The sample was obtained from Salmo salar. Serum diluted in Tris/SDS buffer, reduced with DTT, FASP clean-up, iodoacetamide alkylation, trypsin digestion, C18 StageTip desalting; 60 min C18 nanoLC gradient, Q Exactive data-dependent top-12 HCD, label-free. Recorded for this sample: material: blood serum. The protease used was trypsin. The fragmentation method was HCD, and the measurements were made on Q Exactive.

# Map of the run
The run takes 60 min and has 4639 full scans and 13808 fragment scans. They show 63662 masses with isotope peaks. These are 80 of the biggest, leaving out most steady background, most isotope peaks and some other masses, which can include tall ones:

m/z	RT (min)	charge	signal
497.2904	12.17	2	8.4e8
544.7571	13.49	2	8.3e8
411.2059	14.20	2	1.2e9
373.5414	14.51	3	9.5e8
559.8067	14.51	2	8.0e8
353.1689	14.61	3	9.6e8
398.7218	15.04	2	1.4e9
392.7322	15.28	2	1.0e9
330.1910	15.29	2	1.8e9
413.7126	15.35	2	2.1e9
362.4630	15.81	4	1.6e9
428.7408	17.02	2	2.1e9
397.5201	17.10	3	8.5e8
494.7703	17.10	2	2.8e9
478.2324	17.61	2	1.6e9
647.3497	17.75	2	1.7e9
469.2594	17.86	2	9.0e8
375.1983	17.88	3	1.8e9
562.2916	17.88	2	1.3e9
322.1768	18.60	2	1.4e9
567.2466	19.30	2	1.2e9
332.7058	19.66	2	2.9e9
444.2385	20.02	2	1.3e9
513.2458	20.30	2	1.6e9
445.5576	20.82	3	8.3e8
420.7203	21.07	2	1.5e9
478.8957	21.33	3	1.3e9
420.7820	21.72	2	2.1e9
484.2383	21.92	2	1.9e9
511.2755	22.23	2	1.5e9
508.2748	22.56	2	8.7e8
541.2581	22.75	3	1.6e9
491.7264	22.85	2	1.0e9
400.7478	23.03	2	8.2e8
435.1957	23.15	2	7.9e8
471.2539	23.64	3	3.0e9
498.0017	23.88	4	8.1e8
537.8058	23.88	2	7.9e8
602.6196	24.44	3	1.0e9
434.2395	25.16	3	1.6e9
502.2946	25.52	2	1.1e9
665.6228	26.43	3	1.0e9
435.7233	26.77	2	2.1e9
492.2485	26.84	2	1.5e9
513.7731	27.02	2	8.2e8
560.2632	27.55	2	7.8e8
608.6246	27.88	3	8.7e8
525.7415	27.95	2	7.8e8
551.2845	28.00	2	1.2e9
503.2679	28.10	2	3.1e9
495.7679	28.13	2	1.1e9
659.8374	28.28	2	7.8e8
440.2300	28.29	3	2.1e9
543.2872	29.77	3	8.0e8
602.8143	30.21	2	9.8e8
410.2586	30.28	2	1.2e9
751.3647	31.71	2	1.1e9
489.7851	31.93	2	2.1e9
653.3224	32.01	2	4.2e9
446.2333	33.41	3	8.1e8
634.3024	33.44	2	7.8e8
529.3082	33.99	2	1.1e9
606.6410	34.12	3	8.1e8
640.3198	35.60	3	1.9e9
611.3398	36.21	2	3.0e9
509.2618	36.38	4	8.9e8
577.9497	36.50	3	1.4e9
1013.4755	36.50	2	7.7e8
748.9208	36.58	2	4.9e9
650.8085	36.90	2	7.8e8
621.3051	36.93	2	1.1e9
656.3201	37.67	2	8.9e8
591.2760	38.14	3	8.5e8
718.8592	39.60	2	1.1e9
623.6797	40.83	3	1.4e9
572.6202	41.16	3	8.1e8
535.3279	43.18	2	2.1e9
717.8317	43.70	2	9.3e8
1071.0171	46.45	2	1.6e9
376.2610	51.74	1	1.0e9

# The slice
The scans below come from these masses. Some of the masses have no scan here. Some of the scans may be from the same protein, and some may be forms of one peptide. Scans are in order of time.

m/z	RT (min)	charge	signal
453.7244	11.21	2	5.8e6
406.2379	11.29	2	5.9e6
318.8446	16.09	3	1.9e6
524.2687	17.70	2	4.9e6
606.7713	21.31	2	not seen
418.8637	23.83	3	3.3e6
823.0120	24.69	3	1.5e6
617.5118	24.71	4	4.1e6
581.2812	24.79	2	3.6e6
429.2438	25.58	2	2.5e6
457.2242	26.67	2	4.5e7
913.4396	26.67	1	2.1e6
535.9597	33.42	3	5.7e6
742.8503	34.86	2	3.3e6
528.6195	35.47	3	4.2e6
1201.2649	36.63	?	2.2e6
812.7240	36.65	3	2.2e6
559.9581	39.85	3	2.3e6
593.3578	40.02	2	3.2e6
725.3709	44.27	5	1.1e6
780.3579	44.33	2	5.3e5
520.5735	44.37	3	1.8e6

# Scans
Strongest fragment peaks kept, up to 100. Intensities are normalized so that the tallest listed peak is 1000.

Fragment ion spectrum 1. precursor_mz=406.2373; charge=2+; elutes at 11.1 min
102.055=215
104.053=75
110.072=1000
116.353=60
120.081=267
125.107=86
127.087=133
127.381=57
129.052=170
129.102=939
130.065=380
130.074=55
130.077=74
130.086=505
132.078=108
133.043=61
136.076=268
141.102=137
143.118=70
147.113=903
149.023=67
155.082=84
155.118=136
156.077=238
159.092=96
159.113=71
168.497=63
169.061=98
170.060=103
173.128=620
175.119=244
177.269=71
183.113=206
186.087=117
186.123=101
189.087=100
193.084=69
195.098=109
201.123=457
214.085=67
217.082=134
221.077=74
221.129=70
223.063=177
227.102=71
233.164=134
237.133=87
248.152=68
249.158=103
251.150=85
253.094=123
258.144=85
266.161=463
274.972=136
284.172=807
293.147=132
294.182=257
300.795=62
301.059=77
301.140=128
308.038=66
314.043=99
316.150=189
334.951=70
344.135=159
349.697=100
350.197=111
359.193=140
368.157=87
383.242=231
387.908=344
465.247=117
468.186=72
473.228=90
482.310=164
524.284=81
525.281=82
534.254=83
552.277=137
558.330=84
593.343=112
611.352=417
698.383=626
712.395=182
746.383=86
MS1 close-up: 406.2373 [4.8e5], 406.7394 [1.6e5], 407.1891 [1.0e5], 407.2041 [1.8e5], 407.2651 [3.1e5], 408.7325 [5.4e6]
Call: LSEVVHK
Conf.: almost certain
Alternatives: none in contention
From: Serpin peptidase inhibitor, clade A (Alpha-1 antiproteinase, antitrypsin), member 10a (serpina10a, A0A1S3MC75)
Assigned peaks: 102.055 -> immonium E; 110.072 -> immonium H; 129.102 -> y1-H2O; 130.086 -> y1-NH3; 147.113 -> y1; 173.128 -> a2; 183.113 -> b2-H2O; 201.123 -> b2; 266.161 -> y2-H2O; 284.172 -> y2; 316.150 -> internal SEV; 349.697 -> y6++; 383.242 -> y3; 465.247 -> internal EVVH; 482.310 -> y4; 593.343 -> y5-H2O; 611.352 -> y5; 698.383 -> y6

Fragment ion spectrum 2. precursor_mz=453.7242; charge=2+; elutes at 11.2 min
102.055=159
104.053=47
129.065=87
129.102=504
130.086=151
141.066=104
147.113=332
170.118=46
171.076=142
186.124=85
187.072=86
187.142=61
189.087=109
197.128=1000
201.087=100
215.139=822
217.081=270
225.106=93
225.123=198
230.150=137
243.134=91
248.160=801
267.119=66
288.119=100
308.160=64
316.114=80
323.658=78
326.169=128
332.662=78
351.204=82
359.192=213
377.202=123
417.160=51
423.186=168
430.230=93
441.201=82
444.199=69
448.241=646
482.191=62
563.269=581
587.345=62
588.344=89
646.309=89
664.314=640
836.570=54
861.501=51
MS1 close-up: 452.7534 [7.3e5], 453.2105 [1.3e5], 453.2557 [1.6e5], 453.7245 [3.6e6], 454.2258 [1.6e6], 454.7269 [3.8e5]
Call: ELTDAETK
Conf.: almost certain
Alternatives: none in contention
From: Parvalbumin beta 1 (Q91482)
Assigned peaks: 102.055 -> a1; 129.102 -> y1-H2O; 130.086 -> y1-NH3; 147.113 -> y1; 187.072 -> internal DA; 189.087 -> internal TD-CO; 201.087 -> internal AE; 215.139 -> a2; 217.081 -> internal TD; 225.123 -> b2-H2O; 230.150 -> y2-H2O; 243.134 -> b2; 248.160 -> y2; 288.119 -> internal TDA; 316.114 -> internal DAE; 323.658 -> y6-H2O++; 326.169 -> b3-H2O; 332.662 -> y6++; 359.192 -> y3-H2O; 377.202 -> y3; 417.160 -> internal TDAE; 430.230 -> y4-H2O; 441.201 -> b4-H2O; 448.241 -> y4; 563.269 -> y5; 646.309 -> y6-H2O; 664.314 -> y6

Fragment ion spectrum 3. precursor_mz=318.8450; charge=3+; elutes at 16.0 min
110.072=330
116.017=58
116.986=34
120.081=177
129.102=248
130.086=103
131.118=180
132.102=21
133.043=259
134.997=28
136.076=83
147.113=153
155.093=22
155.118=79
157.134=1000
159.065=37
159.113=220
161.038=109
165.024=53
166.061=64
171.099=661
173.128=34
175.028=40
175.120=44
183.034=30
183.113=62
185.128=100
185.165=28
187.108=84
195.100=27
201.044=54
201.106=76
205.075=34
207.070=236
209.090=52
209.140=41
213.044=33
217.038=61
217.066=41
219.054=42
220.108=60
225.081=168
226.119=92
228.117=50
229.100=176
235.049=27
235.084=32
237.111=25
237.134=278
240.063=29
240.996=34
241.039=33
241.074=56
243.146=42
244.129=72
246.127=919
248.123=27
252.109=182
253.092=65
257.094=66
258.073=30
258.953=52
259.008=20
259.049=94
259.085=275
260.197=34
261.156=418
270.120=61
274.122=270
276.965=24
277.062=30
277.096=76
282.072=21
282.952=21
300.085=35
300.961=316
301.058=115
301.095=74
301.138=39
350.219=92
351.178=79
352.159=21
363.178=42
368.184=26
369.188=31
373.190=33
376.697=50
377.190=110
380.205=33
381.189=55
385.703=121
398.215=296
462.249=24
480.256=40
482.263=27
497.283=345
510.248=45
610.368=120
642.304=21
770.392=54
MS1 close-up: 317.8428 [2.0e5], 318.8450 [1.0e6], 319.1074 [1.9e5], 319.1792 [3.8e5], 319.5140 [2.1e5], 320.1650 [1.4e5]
Call: ALC[Carbamidomethyl]IVHNK
Conf.: almost certain
Alternatives: none in contention
From: Albumin 2-like (LOC106570911, A0A1S3M7K5)
Assigned peaks: 110.072 -> immonium H; 129.102 -> y1-H2O; 130.086 -> y1-NH3; 133.043 -> immonium C(cam); 147.113 -> y1; 157.134 -> a2; 185.128 -> b2; 243.146 -> y2-H2O; 244.129 -> y2-NH3; 261.156 -> y2; 350.219 -> internal IVH; 351.178 -> internal VHN; 373.190 -> internal C[Carbamidomethyl]IV; 377.190 -> y6-NH3++; 380.205 -> y3-H2O; 381.189 -> y3-NH3; 385.703 -> y6++; 398.215 -> y3; 480.256 -> y4-NH3; 497.283 -> y4; 510.248 -> internal C[Carbamidomethyl]IVH; 610.368 -> y5; 770.392 -> y6

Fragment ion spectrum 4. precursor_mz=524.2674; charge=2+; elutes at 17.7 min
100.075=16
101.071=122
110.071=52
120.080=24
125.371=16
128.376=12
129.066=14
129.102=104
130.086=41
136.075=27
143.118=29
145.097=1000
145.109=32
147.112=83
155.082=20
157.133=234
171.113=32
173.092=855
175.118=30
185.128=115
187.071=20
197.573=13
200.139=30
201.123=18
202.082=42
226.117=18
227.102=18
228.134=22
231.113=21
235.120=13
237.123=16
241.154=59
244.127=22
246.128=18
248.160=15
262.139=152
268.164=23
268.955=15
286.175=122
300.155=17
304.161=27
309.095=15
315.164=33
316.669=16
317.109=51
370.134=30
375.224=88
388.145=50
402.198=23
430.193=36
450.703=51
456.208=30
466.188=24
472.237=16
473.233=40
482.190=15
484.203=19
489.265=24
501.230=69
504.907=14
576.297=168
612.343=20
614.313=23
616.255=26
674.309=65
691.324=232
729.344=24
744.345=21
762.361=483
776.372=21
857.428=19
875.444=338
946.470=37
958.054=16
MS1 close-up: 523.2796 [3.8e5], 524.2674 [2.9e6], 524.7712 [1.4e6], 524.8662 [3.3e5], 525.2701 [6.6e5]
Call: TALADSNIDK
Conf.: almost certain
Alternatives: none in contention
From: Albumin 2-like (LOC106570911, A0A1S3M7K5)
Assigned peaks: 129.102 -> y1-H2O; 130.086 -> y1-NH3; 145.097 -> a2; 147.112 -> y1; 155.082 -> b2-H2O; 157.133 -> internal AL-CO; 173.092 -> b2; 185.128 -> internal AL; 187.071 -> internal AD; 200.139 -> internal NI-CO; 202.082 -> internal SN; 228.134 -> internal NI; 244.127 -> y2-H2O; 262.139 -> y2; 268.164 -> b3-H2O; 286.175 -> b3; 300.155 -> internal LAD; 315.164 -> internal SNI; 317.109 -> internal DSN; 375.224 -> y3; 388.145 -> internal ADSN; 430.193 -> internal DSNI; 472.237 -> b5; 489.265 -> y4; 576.297 -> y5; 691.324 -> y6; 744.345 -> y7-H2O; 762.361 -> y7; 857.428 -> y8-H2O; 875.444 -> y8

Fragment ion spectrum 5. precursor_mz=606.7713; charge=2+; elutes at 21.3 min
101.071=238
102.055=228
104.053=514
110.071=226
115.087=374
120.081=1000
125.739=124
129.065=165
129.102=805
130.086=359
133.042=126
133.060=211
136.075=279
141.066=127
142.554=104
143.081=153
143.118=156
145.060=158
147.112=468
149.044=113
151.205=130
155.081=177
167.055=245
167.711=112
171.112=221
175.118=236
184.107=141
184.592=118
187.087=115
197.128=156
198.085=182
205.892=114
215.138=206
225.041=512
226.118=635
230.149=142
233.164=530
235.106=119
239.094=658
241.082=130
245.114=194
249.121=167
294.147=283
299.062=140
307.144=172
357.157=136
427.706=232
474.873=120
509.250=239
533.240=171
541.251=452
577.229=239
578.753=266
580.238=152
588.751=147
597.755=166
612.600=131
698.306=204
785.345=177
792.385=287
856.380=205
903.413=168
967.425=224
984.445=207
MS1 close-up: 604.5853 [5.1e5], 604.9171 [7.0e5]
Call: MPQASFQEM[Oxidation]K
Conf.: almost certain
Alternatives: none in contention
From: Albumin 2-like (LOC106570911, A0A1S3M7K5)
Assigned peaks: 101.071 -> immonium Q; 102.055 -> immonium E; 104.053 -> immonium M; 120.081 -> immonium F; 129.102 -> y1-H2O; 130.086 -> y1-NH3; 147.112 -> y1; 230.149 -> y2-CH4SO; 294.147 -> y2; 357.157 -> b3; 509.250 -> y9-CH4SO++; 533.240 -> y4-H2O; 541.251 -> y9++; 698.306 -> y5; 785.345 -> y6; 792.385 -> y7-CH4SO; 856.380 -> y7; 967.425 -> y8-NH3; 984.445 -> y8

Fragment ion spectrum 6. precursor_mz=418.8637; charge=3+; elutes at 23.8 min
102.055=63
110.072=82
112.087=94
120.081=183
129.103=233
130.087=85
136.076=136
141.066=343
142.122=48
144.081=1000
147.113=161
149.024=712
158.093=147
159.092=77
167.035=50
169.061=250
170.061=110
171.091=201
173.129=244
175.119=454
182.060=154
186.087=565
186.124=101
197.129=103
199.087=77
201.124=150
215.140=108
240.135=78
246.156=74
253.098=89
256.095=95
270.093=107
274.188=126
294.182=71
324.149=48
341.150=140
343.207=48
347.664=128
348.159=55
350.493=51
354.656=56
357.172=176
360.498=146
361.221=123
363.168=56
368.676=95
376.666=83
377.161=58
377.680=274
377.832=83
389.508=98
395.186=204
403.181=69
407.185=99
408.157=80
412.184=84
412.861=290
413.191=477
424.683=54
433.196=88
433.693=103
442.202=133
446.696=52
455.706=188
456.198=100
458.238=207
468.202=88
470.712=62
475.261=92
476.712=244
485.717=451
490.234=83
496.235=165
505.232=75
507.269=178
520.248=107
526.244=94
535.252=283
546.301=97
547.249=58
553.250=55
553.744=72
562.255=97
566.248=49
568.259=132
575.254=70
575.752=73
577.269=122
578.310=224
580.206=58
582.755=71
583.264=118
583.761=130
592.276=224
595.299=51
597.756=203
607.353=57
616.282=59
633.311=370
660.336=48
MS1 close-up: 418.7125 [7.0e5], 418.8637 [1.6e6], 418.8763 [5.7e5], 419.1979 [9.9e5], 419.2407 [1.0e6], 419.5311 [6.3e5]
Call: ANVSEAVANSVR + a calcium ion in place of two protons (+37.947 Da) (site open)
Conf.: highly likely
Alternatives: none in contention
From: Triosephosphate isomerase (LOC106583351, A0A1S3P5Q0)
Assigned peaks: 112.087 -> immonium R-NH3; 158.093 -> a2; 169.061 -> b2-NH3; 175.119 -> y1; 186.087 -> b2; 274.188 -> y2; 324.149 -> y9+++; 343.207 -> y3-H2O; 357.172 -> y10+++; 361.221 -> y3; 395.186 -> y11+++; 412.861 -> prec-H2O+++; 413.191 -> prec-NH3+++; 433.196 -> y8-H2O++; 433.693 -> y8-NH3++; 442.202 -> y8++; 458.238 -> y4-NH3; 475.261 -> y4; 476.712 -> y9-H2O++; 485.717 -> y9++; 526.244 -> y10-H2O++; 535.252 -> y10++; 546.301 -> y5; 583.264 -> y11-H2O++; 583.761 -> y11-NH3++; 592.276 -> y11++

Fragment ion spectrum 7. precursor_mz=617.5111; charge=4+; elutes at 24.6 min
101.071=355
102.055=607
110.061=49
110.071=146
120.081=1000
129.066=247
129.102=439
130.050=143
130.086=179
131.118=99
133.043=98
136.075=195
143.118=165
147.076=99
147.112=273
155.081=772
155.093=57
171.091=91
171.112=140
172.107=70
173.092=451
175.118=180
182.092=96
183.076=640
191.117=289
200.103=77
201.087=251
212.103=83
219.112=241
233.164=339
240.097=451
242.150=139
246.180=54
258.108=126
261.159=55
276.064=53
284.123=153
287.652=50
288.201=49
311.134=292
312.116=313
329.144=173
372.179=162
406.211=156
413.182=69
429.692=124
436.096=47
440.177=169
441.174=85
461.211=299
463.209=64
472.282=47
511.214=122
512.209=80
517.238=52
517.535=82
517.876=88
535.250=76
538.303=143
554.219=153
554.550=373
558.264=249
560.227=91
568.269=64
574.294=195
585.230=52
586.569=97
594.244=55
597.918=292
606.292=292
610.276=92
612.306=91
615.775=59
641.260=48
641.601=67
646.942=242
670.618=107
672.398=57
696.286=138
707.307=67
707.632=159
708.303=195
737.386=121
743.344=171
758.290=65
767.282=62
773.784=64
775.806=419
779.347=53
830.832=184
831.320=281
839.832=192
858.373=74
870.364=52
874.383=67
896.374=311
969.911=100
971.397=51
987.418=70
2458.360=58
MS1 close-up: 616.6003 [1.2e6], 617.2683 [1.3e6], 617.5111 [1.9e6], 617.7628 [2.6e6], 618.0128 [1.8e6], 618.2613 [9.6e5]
Call: EAEQAFLQC[Carbamidomethyl]C[Carbamidomethyl]DKEDHAEC[Carbamidomethyl]VK
Conf.: almost certain
Alternatives: none in contention
From: Albumin 2-like (LOC106570911, A0A1S3M7K5)
Assigned peaks: 101.071 -> immonium Q; 102.055 -> a1; 110.071 -> immonium H; 120.081 -> immonium F; 129.102 -> y1-H2O; 130.086 -> y1-NH3; 133.043 -> immonium C(cam); 147.112 -> y1; 172.107 -> internal QA-CO; 173.092 -> a2; 183.076 -> b2-H2O; 191.117 -> internal AF-CO; 200.103 -> internal QA; 201.087 -> b2; 219.112 -> internal AF; 233.164 -> internal FL-CO; 240.097 -> internal EQ-H2O; 242.150 -> internal LQ; 246.180 -> y2; 258.108 -> internal EQ; 261.159 -> internal FL; 276.064 -> internal C[Carbamidomethyl]D; 311.134 -> internal AEQ-H2O; 312.116 -> b3-H2O; 329.144 -> internal AEQ; 372.179 -> y6++; 406.211 -> y3; 429.692 -> y7++; 436.096 -> internal C[Carbamidomethyl]C[Carbamidomethyl]D; 440.177 -> b4-H2O; 511.214 -> b5-H2O; 517.238 -> y4-H2O; 517.535 -> y12+++; 535.250 -> y4; 558.264 -> y9++; 560.227 -> y13+++; 597.918 -> y14+++; 606.292 -> y5; 615.775 -> y10++; 646.942 -> y15+++; 670.618 -> y16+++; 743.344 -> y6; 767.282 -> y12-NH3++; 775.806 -> y12++; 830.832 -> y13-H2O++; 831.320 -> y13-NH3++; 839.832 -> y13++; 858.373 -> y7; 896.374 -> y14++; 969.911 -> y15++; 987.418 -> y8

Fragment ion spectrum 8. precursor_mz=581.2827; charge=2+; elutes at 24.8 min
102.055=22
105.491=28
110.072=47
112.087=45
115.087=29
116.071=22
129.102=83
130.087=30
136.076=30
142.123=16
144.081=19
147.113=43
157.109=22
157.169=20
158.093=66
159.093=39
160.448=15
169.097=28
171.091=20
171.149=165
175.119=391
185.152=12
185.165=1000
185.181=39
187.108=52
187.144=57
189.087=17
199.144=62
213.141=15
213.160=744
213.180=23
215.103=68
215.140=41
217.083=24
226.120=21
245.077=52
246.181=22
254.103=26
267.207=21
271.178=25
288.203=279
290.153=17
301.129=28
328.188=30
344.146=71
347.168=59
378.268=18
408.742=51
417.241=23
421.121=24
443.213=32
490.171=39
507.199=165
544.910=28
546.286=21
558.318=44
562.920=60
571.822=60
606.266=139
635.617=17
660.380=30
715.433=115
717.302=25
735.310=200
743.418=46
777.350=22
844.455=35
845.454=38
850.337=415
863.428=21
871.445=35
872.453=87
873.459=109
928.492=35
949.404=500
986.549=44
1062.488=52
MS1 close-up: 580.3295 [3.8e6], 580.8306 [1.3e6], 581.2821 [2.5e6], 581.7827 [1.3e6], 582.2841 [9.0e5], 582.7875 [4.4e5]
Call: VLVDEVC[Carbamidomethyl]GDR
Conf.: almost certain
Alternatives: none in contention
From: Albumin 2-like (LOC106570911, A0A1S3M7K5)
Assigned peaks: 102.055 -> immonium E; 112.087 -> immonium R-NH3; 157.109 -> y1-H2O; 158.093 -> y1-NH3; 175.119 -> y1; 185.165 -> a2; 187.108 -> internal VD-CO; 213.160 -> b2; 215.103 -> internal VD; 217.083 -> internal DE-CO; 245.077 -> internal DE; 328.188 -> internal LVD; 344.146 -> internal VDE; 347.168 -> y3; 443.213 -> internal VDEV; 490.171 -> y4-NH3; 507.199 -> y4; 606.266 -> y5; 717.302 -> y6-H2O; 735.310 -> y6; 850.337 -> y7; 949.404 -> y8; 1062.488 -> y9

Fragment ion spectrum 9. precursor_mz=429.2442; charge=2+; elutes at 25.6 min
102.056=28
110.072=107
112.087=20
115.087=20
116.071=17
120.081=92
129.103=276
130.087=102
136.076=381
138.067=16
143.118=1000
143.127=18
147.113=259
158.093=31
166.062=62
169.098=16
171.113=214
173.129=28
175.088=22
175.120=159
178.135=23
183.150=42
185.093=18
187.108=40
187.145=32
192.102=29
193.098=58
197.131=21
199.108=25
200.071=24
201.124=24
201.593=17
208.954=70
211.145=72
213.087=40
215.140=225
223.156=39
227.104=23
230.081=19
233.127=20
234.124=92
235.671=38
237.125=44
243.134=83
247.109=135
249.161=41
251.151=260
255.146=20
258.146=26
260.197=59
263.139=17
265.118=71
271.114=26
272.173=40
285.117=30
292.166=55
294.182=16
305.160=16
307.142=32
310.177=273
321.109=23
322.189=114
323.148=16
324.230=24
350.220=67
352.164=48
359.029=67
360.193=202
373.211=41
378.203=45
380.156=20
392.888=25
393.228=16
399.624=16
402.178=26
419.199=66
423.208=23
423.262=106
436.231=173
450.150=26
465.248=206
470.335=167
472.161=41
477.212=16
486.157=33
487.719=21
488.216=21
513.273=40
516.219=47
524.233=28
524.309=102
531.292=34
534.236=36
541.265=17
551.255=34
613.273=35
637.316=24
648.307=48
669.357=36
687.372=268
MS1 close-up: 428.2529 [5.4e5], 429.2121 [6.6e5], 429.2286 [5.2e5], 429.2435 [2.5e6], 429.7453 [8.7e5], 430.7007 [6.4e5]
Call: AVYTLYK
Conf.: highly likely
Alternatives: none in contention
From: ferroxidase (f5, A0A1S3NXF1)
Assigned peaks: 129.103 -> y1-H2O; 130.087 -> y1-NH3; 136.076 -> immonium Y; 143.118 -> a2; 147.113 -> y1; 171.113 -> b2; 292.166 -> y2-H2O; 310.177 -> y2; 360.193 -> internal YTL-H2O; 378.203 -> internal YTL; 423.262 -> y3; 524.309 -> y4; 541.265 -> internal YTLY; 669.357 -> y5-H2O; 687.372 -> y5

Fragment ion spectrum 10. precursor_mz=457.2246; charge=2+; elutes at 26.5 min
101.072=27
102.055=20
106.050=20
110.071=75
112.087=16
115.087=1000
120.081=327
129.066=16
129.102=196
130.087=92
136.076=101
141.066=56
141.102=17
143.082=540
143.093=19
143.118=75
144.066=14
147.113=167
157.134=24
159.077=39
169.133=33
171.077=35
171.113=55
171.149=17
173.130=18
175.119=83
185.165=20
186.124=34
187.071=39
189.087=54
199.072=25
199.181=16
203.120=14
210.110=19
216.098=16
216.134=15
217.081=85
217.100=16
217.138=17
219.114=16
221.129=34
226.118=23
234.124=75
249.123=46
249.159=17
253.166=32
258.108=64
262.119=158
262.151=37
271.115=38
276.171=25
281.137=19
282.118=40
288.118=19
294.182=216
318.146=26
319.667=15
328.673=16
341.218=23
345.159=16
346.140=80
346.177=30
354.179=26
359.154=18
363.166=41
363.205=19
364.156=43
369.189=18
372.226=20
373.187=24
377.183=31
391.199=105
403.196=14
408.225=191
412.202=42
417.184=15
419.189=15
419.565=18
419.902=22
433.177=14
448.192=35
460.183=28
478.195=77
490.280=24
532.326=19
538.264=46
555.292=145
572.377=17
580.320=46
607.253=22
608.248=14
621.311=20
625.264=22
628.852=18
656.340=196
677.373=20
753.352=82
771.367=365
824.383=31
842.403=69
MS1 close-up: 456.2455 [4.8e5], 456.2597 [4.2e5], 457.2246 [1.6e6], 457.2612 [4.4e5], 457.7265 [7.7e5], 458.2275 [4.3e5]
Call: AADTFNFK
Conf.: almost certain
Alternatives: none in contention
From: a variant or close relative of Parvalbumin beta 1 (Q91482)
Assigned peaks: 115.087 -> a2; 120.081 -> immonium F; 129.102 -> y1-H2O; 130.087 -> y1-NH3; 143.082 -> b2; 147.113 -> y1; 159.077 -> internal AD-CO; 187.071 -> internal AD; 189.087 -> internal DT-CO; 199.072 -> internal DT-H2O; 217.081 -> internal DT; 221.129 -> internal TF-CO; 234.124 -> internal FN-CO; 249.123 -> internal TF; 258.108 -> b3; 262.119 -> internal FN; 276.171 -> y2-H2O; 288.118 -> internal ADT; 294.182 -> y2; 319.667 -> y5-H2O++; 328.673 -> y5++; 359.154 -> b4; 363.166 -> internal TFN; 377.183 -> y6-H2O++; 391.199 -> y3-NH3; 408.225 -> y3; 478.195 -> internal DTFN; 538.264 -> y4-NH3; 555.292 -> y4; 656.340 -> y5; 753.352 -> y6-H2O; 771.367 -> y6; 842.403 -> y7

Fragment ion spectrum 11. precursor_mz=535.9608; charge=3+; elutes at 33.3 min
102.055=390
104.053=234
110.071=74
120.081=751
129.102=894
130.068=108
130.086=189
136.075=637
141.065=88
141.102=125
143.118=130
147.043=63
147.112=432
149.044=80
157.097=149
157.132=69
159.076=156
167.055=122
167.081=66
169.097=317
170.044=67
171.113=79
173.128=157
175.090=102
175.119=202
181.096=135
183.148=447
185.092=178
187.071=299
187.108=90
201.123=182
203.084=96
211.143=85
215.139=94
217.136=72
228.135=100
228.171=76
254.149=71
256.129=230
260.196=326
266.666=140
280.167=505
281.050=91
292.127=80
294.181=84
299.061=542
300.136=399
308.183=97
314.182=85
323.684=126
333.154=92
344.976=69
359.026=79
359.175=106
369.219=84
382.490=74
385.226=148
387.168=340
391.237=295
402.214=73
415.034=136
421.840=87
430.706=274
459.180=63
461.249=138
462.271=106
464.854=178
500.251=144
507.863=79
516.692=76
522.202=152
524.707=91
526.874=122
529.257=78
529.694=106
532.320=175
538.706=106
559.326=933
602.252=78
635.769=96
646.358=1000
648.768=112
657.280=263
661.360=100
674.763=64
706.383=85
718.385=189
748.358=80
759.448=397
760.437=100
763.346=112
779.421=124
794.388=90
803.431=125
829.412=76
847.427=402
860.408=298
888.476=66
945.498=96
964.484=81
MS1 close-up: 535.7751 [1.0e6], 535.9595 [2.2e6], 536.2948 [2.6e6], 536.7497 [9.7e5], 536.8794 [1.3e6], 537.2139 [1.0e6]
Call: VKGGAFTGEISPAMIK
Conf.: almost certain
Alternatives: none in contention
From: Triosephosphate isomerase (LOC106583351, A0A1S3P5Q0)
Assigned peaks: 102.055 -> immonium E; 104.053 -> immonium M; 120.081 -> immonium F; 129.102 -> y1-H2O; 130.086 -> y1-NH3; 147.112 -> y1; 211.143 -> b2-NH3; 228.171 -> b2; 256.129 -> internal SPA; 260.196 -> y2; 280.167 -> y5++; 300.136 -> internal PAM; 314.182 -> internal KGGA; 323.684 -> y6++; 333.154 -> internal GGAF; 387.168 -> internal SPAM; 391.237 -> y3; 462.271 -> y4; 559.326 -> y5; 646.358 -> y6; 661.360 -> b7; 718.385 -> b8; 759.448 -> y7; 803.431 -> prec++; 829.412 -> b9-H2O; 847.427 -> b9; 888.476 -> y8; 945.498 -> y9

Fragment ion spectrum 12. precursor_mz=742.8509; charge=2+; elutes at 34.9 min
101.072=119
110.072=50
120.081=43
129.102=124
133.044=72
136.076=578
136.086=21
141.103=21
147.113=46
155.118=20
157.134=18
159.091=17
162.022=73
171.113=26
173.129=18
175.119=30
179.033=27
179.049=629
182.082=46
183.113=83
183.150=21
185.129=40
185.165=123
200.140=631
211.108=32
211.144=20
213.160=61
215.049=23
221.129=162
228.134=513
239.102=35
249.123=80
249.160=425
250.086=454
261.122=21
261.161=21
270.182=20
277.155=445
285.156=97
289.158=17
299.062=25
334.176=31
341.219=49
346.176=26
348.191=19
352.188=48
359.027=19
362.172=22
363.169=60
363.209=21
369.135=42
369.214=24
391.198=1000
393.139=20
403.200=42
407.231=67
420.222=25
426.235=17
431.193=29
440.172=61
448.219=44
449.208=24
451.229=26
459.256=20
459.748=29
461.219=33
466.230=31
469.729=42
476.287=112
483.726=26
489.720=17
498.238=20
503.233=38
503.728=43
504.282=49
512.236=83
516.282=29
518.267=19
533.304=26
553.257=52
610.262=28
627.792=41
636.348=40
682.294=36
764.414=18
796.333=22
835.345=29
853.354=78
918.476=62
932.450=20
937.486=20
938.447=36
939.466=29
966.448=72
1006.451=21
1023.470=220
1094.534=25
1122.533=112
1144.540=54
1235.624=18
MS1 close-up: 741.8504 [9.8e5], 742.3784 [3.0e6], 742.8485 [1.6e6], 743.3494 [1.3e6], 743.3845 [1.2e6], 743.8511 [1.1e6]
Call: C[Carbamidomethyl]AHALENGLGVIAC[Carbamidomethyl]
Conf.: almost certain
Alternatives: none in contention
From: Triosephosphate isomerase (LOC106583351, A0A1S3P5Q0)
Assigned peaks: 110.072 -> immonium H; 133.044 -> a1; 179.049 -> y1; 228.134 -> internal GLG; 250.086 -> y2; 270.182 -> internal LGV; 285.156 -> internal NGL; 341.219 -> internal GVIA; 363.169 -> y3; 369.135 -> b3; 440.172 -> b4; 451.229 -> internal HALE; 483.726 -> b9++; 503.233 -> b10-H2O++; 503.728 -> b10-NH3++; 512.236 -> b10++; 553.257 -> b5; 682.294 -> b6; 796.333 -> b7; 835.345 -> b8-H2O; 853.354 -> b8; 932.450 -> y9; 938.447 -> a9; 966.448 -> b9; 1006.451 -> b10-NH3; 1023.470 -> b10; 1094.534 -> a11; 1122.533 -> b11; 1235.624 -> b12

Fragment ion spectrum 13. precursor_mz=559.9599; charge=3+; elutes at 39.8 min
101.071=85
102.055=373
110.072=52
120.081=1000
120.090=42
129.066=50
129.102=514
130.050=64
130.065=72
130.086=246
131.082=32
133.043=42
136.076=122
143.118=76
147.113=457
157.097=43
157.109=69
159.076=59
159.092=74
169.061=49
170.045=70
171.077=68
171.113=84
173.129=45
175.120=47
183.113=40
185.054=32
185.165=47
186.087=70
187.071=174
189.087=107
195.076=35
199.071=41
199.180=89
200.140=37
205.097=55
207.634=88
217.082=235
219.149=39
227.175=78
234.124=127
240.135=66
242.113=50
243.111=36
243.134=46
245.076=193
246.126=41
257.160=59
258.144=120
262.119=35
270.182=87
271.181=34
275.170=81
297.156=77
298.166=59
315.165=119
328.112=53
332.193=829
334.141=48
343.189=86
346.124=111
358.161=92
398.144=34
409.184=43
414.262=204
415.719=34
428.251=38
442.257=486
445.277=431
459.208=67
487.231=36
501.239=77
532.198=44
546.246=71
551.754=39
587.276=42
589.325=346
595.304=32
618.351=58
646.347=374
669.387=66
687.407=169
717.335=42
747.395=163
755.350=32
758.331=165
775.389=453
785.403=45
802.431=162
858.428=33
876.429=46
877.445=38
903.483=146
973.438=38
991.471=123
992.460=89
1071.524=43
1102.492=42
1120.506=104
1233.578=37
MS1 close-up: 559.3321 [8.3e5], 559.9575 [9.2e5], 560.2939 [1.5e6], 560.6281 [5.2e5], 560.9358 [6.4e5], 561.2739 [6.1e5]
Call: RWVFGETDELIGQK
Conf.: almost certain
Alternatives: none in contention
From: Triosephosphate isomerase (LOC106583351, A0A1S3P5Q0)
Assigned peaks: 101.071 -> immonium Q; 102.055 -> immonium E; 120.081 -> immonium F; 129.102 -> y1-H2O; 130.086 -> y1-NH3; 143.118 -> internal IG-CO; 147.113 -> y1; 159.076 -> internal GE-CO; 159.092 -> immonium W; 169.061 -> internal GE-H2O; 171.113 -> internal IG; 186.087 -> internal GQ; 187.071 -> internal GE; 189.087 -> internal TD-CO; 199.071 -> internal TD-H2O; 199.180 -> internal LI-CO; 205.097 -> internal FG; 217.082 -> internal TD; 227.175 -> internal LI; 243.134 -> internal EL; 245.076 -> internal DE; 257.160 -> y2-H2O; 258.144 -> y2-NH3; 275.170 -> y2; 315.165 -> y3-NH3; 328.112 -> internal ETD-H2O; 332.193 -> y3; 334.141 -> internal FGE; 343.189 -> b2; 346.124 -> internal ETD; 358.161 -> internal DEL; 414.262 -> a3; 428.251 -> y4-NH3; 442.257 -> b3; 445.277 -> y4; 459.208 -> internal TDEL; 487.231 -> b8-H2O++; 551.754 -> b9-H2O++; 589.325 -> b4; 618.351 -> a5; 646.347 -> b5; 687.407 -> y6; 747.395 -> a6; 775.389 -> b6; 785.403 -> y7-NH3; 802.431 -> y7; 858.428 -> b7-H2O; 876.429 -> b7; 903.483 -> y8; 991.471 -> b8; 1071.524 -> y10-H2O; 1102.492 -> b9-H2O; 1120.506 -> b9

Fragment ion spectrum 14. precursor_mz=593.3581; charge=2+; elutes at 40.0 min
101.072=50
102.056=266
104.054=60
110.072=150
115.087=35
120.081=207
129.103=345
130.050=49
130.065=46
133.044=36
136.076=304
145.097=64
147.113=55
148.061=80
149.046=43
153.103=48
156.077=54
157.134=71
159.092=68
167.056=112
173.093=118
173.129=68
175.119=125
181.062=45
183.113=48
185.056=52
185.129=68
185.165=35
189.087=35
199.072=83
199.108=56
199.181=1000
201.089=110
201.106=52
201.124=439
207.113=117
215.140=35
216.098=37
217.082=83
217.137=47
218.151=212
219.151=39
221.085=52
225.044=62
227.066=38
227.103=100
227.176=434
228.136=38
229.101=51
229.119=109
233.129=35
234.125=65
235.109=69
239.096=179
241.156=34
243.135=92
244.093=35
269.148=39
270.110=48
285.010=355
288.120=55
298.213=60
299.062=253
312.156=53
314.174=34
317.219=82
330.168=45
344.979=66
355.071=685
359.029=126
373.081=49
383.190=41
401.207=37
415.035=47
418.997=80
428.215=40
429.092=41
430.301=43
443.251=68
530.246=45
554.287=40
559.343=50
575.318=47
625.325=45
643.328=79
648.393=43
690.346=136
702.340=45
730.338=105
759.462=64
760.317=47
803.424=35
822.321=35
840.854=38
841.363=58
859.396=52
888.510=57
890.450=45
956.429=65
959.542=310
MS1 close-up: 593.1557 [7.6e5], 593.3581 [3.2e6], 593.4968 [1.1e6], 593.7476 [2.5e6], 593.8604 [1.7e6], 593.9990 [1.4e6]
Call: LLAESIELVKA
Conf.: almost certain
Alternatives: none in contention
From: Albumin 2-like (LOC106570911, A0A1S3M7K5)
Assigned peaks: 102.056 -> immonium E; 199.181 -> a2; 201.124 -> y2-NH3; 218.151 -> y2; 227.176 -> b2; 270.110 -> internal AES-H2O; 288.120 -> internal AES; 298.213 -> b3; 312.156 -> internal ESI-H2O; 314.174 -> internal LAE; 317.219 -> y3; 330.168 -> internal ESI; 430.301 -> y4; 443.251 -> internal SIEL; 559.343 -> y5; 759.462 -> y7; 888.510 -> y8; 959.542 -> y9

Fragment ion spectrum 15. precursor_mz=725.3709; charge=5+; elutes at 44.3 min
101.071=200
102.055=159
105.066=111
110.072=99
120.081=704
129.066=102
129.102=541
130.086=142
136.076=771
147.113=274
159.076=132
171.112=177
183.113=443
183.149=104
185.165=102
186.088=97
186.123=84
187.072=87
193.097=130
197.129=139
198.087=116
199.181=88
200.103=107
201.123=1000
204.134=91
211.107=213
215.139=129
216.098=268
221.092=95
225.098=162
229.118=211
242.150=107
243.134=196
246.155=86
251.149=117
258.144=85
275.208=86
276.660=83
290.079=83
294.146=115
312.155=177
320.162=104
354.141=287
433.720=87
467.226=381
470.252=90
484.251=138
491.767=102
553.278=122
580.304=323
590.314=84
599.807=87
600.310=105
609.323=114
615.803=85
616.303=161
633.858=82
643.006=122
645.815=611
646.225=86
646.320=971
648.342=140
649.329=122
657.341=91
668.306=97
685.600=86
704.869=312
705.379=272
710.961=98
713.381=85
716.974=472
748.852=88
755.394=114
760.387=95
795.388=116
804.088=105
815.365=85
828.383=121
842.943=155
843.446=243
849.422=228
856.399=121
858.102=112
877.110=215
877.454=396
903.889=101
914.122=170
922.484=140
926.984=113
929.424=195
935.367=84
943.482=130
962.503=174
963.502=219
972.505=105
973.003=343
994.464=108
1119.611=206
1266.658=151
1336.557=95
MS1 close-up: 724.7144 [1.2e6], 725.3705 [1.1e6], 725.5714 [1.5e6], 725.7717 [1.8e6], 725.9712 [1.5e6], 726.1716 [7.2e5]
Call: SHELISQAQGYLEEGKTEITPLTDKIQEHAEK
Conf.: highly likely
Alternatives: none in contention
From: Type-4 ice-structuring protein LS-12 (AFP4, B9EPP5)
Assigned peaks: 101.071 -> immonium Q; 102.055 -> immonium E; 110.072 -> immonium H; 129.102 -> y1-H2O; 130.086 -> y1-NH3; 136.076 -> immonium Y; 147.113 -> y1; 225.098 -> b2; 258.144 -> y2-H2O; 354.141 -> b3; 433.720 -> b8++; 467.226 -> b4; 470.252 -> y12+++; 484.251 -> y4; 491.767 -> y8++; 580.304 -> b5; 599.807 -> y10++; 600.310 -> y10++ M+1; 649.329 -> b6-H2O; 704.869 -> y12++; 755.394 -> y13++; 795.388 -> b7; 858.102 -> y22+++; 877.110 -> y23+++; 926.984 -> y16++; 943.482 -> y25+++

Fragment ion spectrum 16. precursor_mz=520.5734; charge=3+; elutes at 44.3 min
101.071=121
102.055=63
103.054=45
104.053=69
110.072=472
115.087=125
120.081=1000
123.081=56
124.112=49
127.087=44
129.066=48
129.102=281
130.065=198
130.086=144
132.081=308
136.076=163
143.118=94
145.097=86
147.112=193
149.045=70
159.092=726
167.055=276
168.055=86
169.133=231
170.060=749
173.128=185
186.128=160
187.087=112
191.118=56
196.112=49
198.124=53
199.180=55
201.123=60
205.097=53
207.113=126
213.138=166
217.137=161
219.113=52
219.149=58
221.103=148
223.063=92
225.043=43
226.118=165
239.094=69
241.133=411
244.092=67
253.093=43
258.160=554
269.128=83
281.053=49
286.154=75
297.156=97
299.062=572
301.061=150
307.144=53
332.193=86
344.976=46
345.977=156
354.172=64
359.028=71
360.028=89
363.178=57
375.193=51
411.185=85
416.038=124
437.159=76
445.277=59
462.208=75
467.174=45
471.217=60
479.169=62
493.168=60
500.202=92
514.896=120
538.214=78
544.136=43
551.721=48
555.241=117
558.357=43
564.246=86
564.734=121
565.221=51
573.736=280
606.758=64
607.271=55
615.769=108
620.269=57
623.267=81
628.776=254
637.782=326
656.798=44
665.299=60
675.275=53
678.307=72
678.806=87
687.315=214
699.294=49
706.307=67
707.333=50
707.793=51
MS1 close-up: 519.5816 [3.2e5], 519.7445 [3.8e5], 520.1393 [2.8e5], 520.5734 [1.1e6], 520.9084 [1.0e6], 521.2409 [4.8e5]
Against scan 13, the neutral mass is about 118.16 Da lighter. Shared peaks include scan 13's y1, y3 and y4.
Call: WVFGETDELIGQK with a calcium ion in place of two protons (+37.947 Da); the site is not settled
Conf.: highly likely
Alternatives: none in contention
From: Triosephosphate isomerase (LOC106583351, A0A1S3P5Q0)
Assigned peaks: 101.071 -> immonium Q; 102.055 -> immonium E; 120.081 -> immonium F; 129.102 -> y1-H2O; 130.086 -> y1-NH3; 147.112 -> y1; 159.092 -> immonium W; 258.160 -> a2; 286.154 -> b2; 332.193 -> y3; 354.172 -> y6-H2O++; 363.178 -> y6++; 445.277 -> y4; 462.208 -> y8-H2O++; 471.217 -> y8++; 514.896 -> prec-NH3+++; 555.241 -> y10-H2O++; 558.357 -> y5; 564.246 -> y10++; 628.776 -> y11-H2O++; 637.782 -> y11++; 678.307 -> y12-H2O++; 678.806 -> y12-NH3++; 687.315 -> y12++; 707.333 -> y6-H2O

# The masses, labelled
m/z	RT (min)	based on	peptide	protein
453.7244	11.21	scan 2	ELTDAETK	Parvalbumin beta 1 (Q91482)
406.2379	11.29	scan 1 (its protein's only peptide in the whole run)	LSEVVHK	serpina10a (rests on one peptide)
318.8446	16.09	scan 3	ALC[Carbamidomethyl]IVHNK	Albumin 2-like (A0A1S3M7K5)
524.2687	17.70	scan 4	TALADSNIDK	Albumin 2-like (A0A1S3M7K5)
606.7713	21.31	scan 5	MPQASFQEM[Oxidation]K	Albumin 2-like (A0A1S3M7K5)
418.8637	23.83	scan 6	ANVSEAVANSVR with a calcium ion in place of two protons (+37.947 Da); the site is not settled	Triosephosphate isomerase (A0A1S3P5Q0)
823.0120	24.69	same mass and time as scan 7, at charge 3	EAEQAFLQC[Carbamidomethyl]C[Carbamidomethyl]DKEDHAEC[Carbamidomethyl]VK	Albumin 2-like (A0A1S3M7K5)
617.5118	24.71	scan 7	EAEQAFLQC[Carbamidomethyl]C[Carbamidomethyl]DKEDHAEC[Carbamidomethyl]VK	Albumin 2-like (A0A1S3M7K5)
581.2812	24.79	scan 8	VLVDEVC[Carbamidomethyl]GDR	Albumin 2-like (A0A1S3M7K5)
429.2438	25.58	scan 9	AVYTLYK	ferroxidase (A0A1S3NXF1)
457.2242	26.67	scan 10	AADTFNFK	a variant or close relative of Parvalbumin beta 1 (Q91482)
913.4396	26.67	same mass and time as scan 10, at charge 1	AADTFNFK	a variant or close relative of Parvalbumin beta 1 (Q91482)
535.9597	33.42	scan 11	VKGGAFTGEISPAMIK	Triosephosphate isomerase (A0A1S3P5Q0)
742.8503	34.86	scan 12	C[Carbamidomethyl]AHALENGLGVIAC[Carbamidomethyl]	Triosephosphate isomerase (A0A1S3P5Q0)
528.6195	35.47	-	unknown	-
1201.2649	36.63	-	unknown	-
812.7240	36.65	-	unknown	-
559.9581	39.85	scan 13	RWVFGETDELIGQK	Triosephosphate isomerase (A0A1S3P5Q0)
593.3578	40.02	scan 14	LLAESIELVKA	Albumin 2-like (A0A1S3M7K5)
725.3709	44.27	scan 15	SHELISQAQGYLEEGKTEITPLTDKIQEHAEK	AFP4
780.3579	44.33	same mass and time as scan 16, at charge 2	WVFGETDELIGQK, carrying a calcium ion in place of two protons (+37.947 Da) at an undetermined site	Triosephosphate isomerase (A0A1S3P5Q0)
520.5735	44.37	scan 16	WVFGETDELIGQK with a calcium ion in place of two protons (+37.947 Da); the site is not settled	Triosephosphate isomerase (A0A1S3P5Q0)

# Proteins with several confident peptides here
- Scans 2 and 10: 2 peptides of Parvalbumin beta 1 (Q91482) or of its close relatives.
- Scans 3, 4, 5, 7, 8 and 14: 6 peptides of Albumin 2-like (LOC106570911, A0A1S3M7K5). These scans cover residues 216-223, 241-250, 277-286, 372-401 and 598-608 of its 608 residues.
- Scans 6, 11, 12, 13 and 16: 5 peptides of Triosephosphate isomerase (LOC106583351, A0A1S3P5Q0). These scans cover residues 68-83, 98-125 and 193-204 of its 247 residues.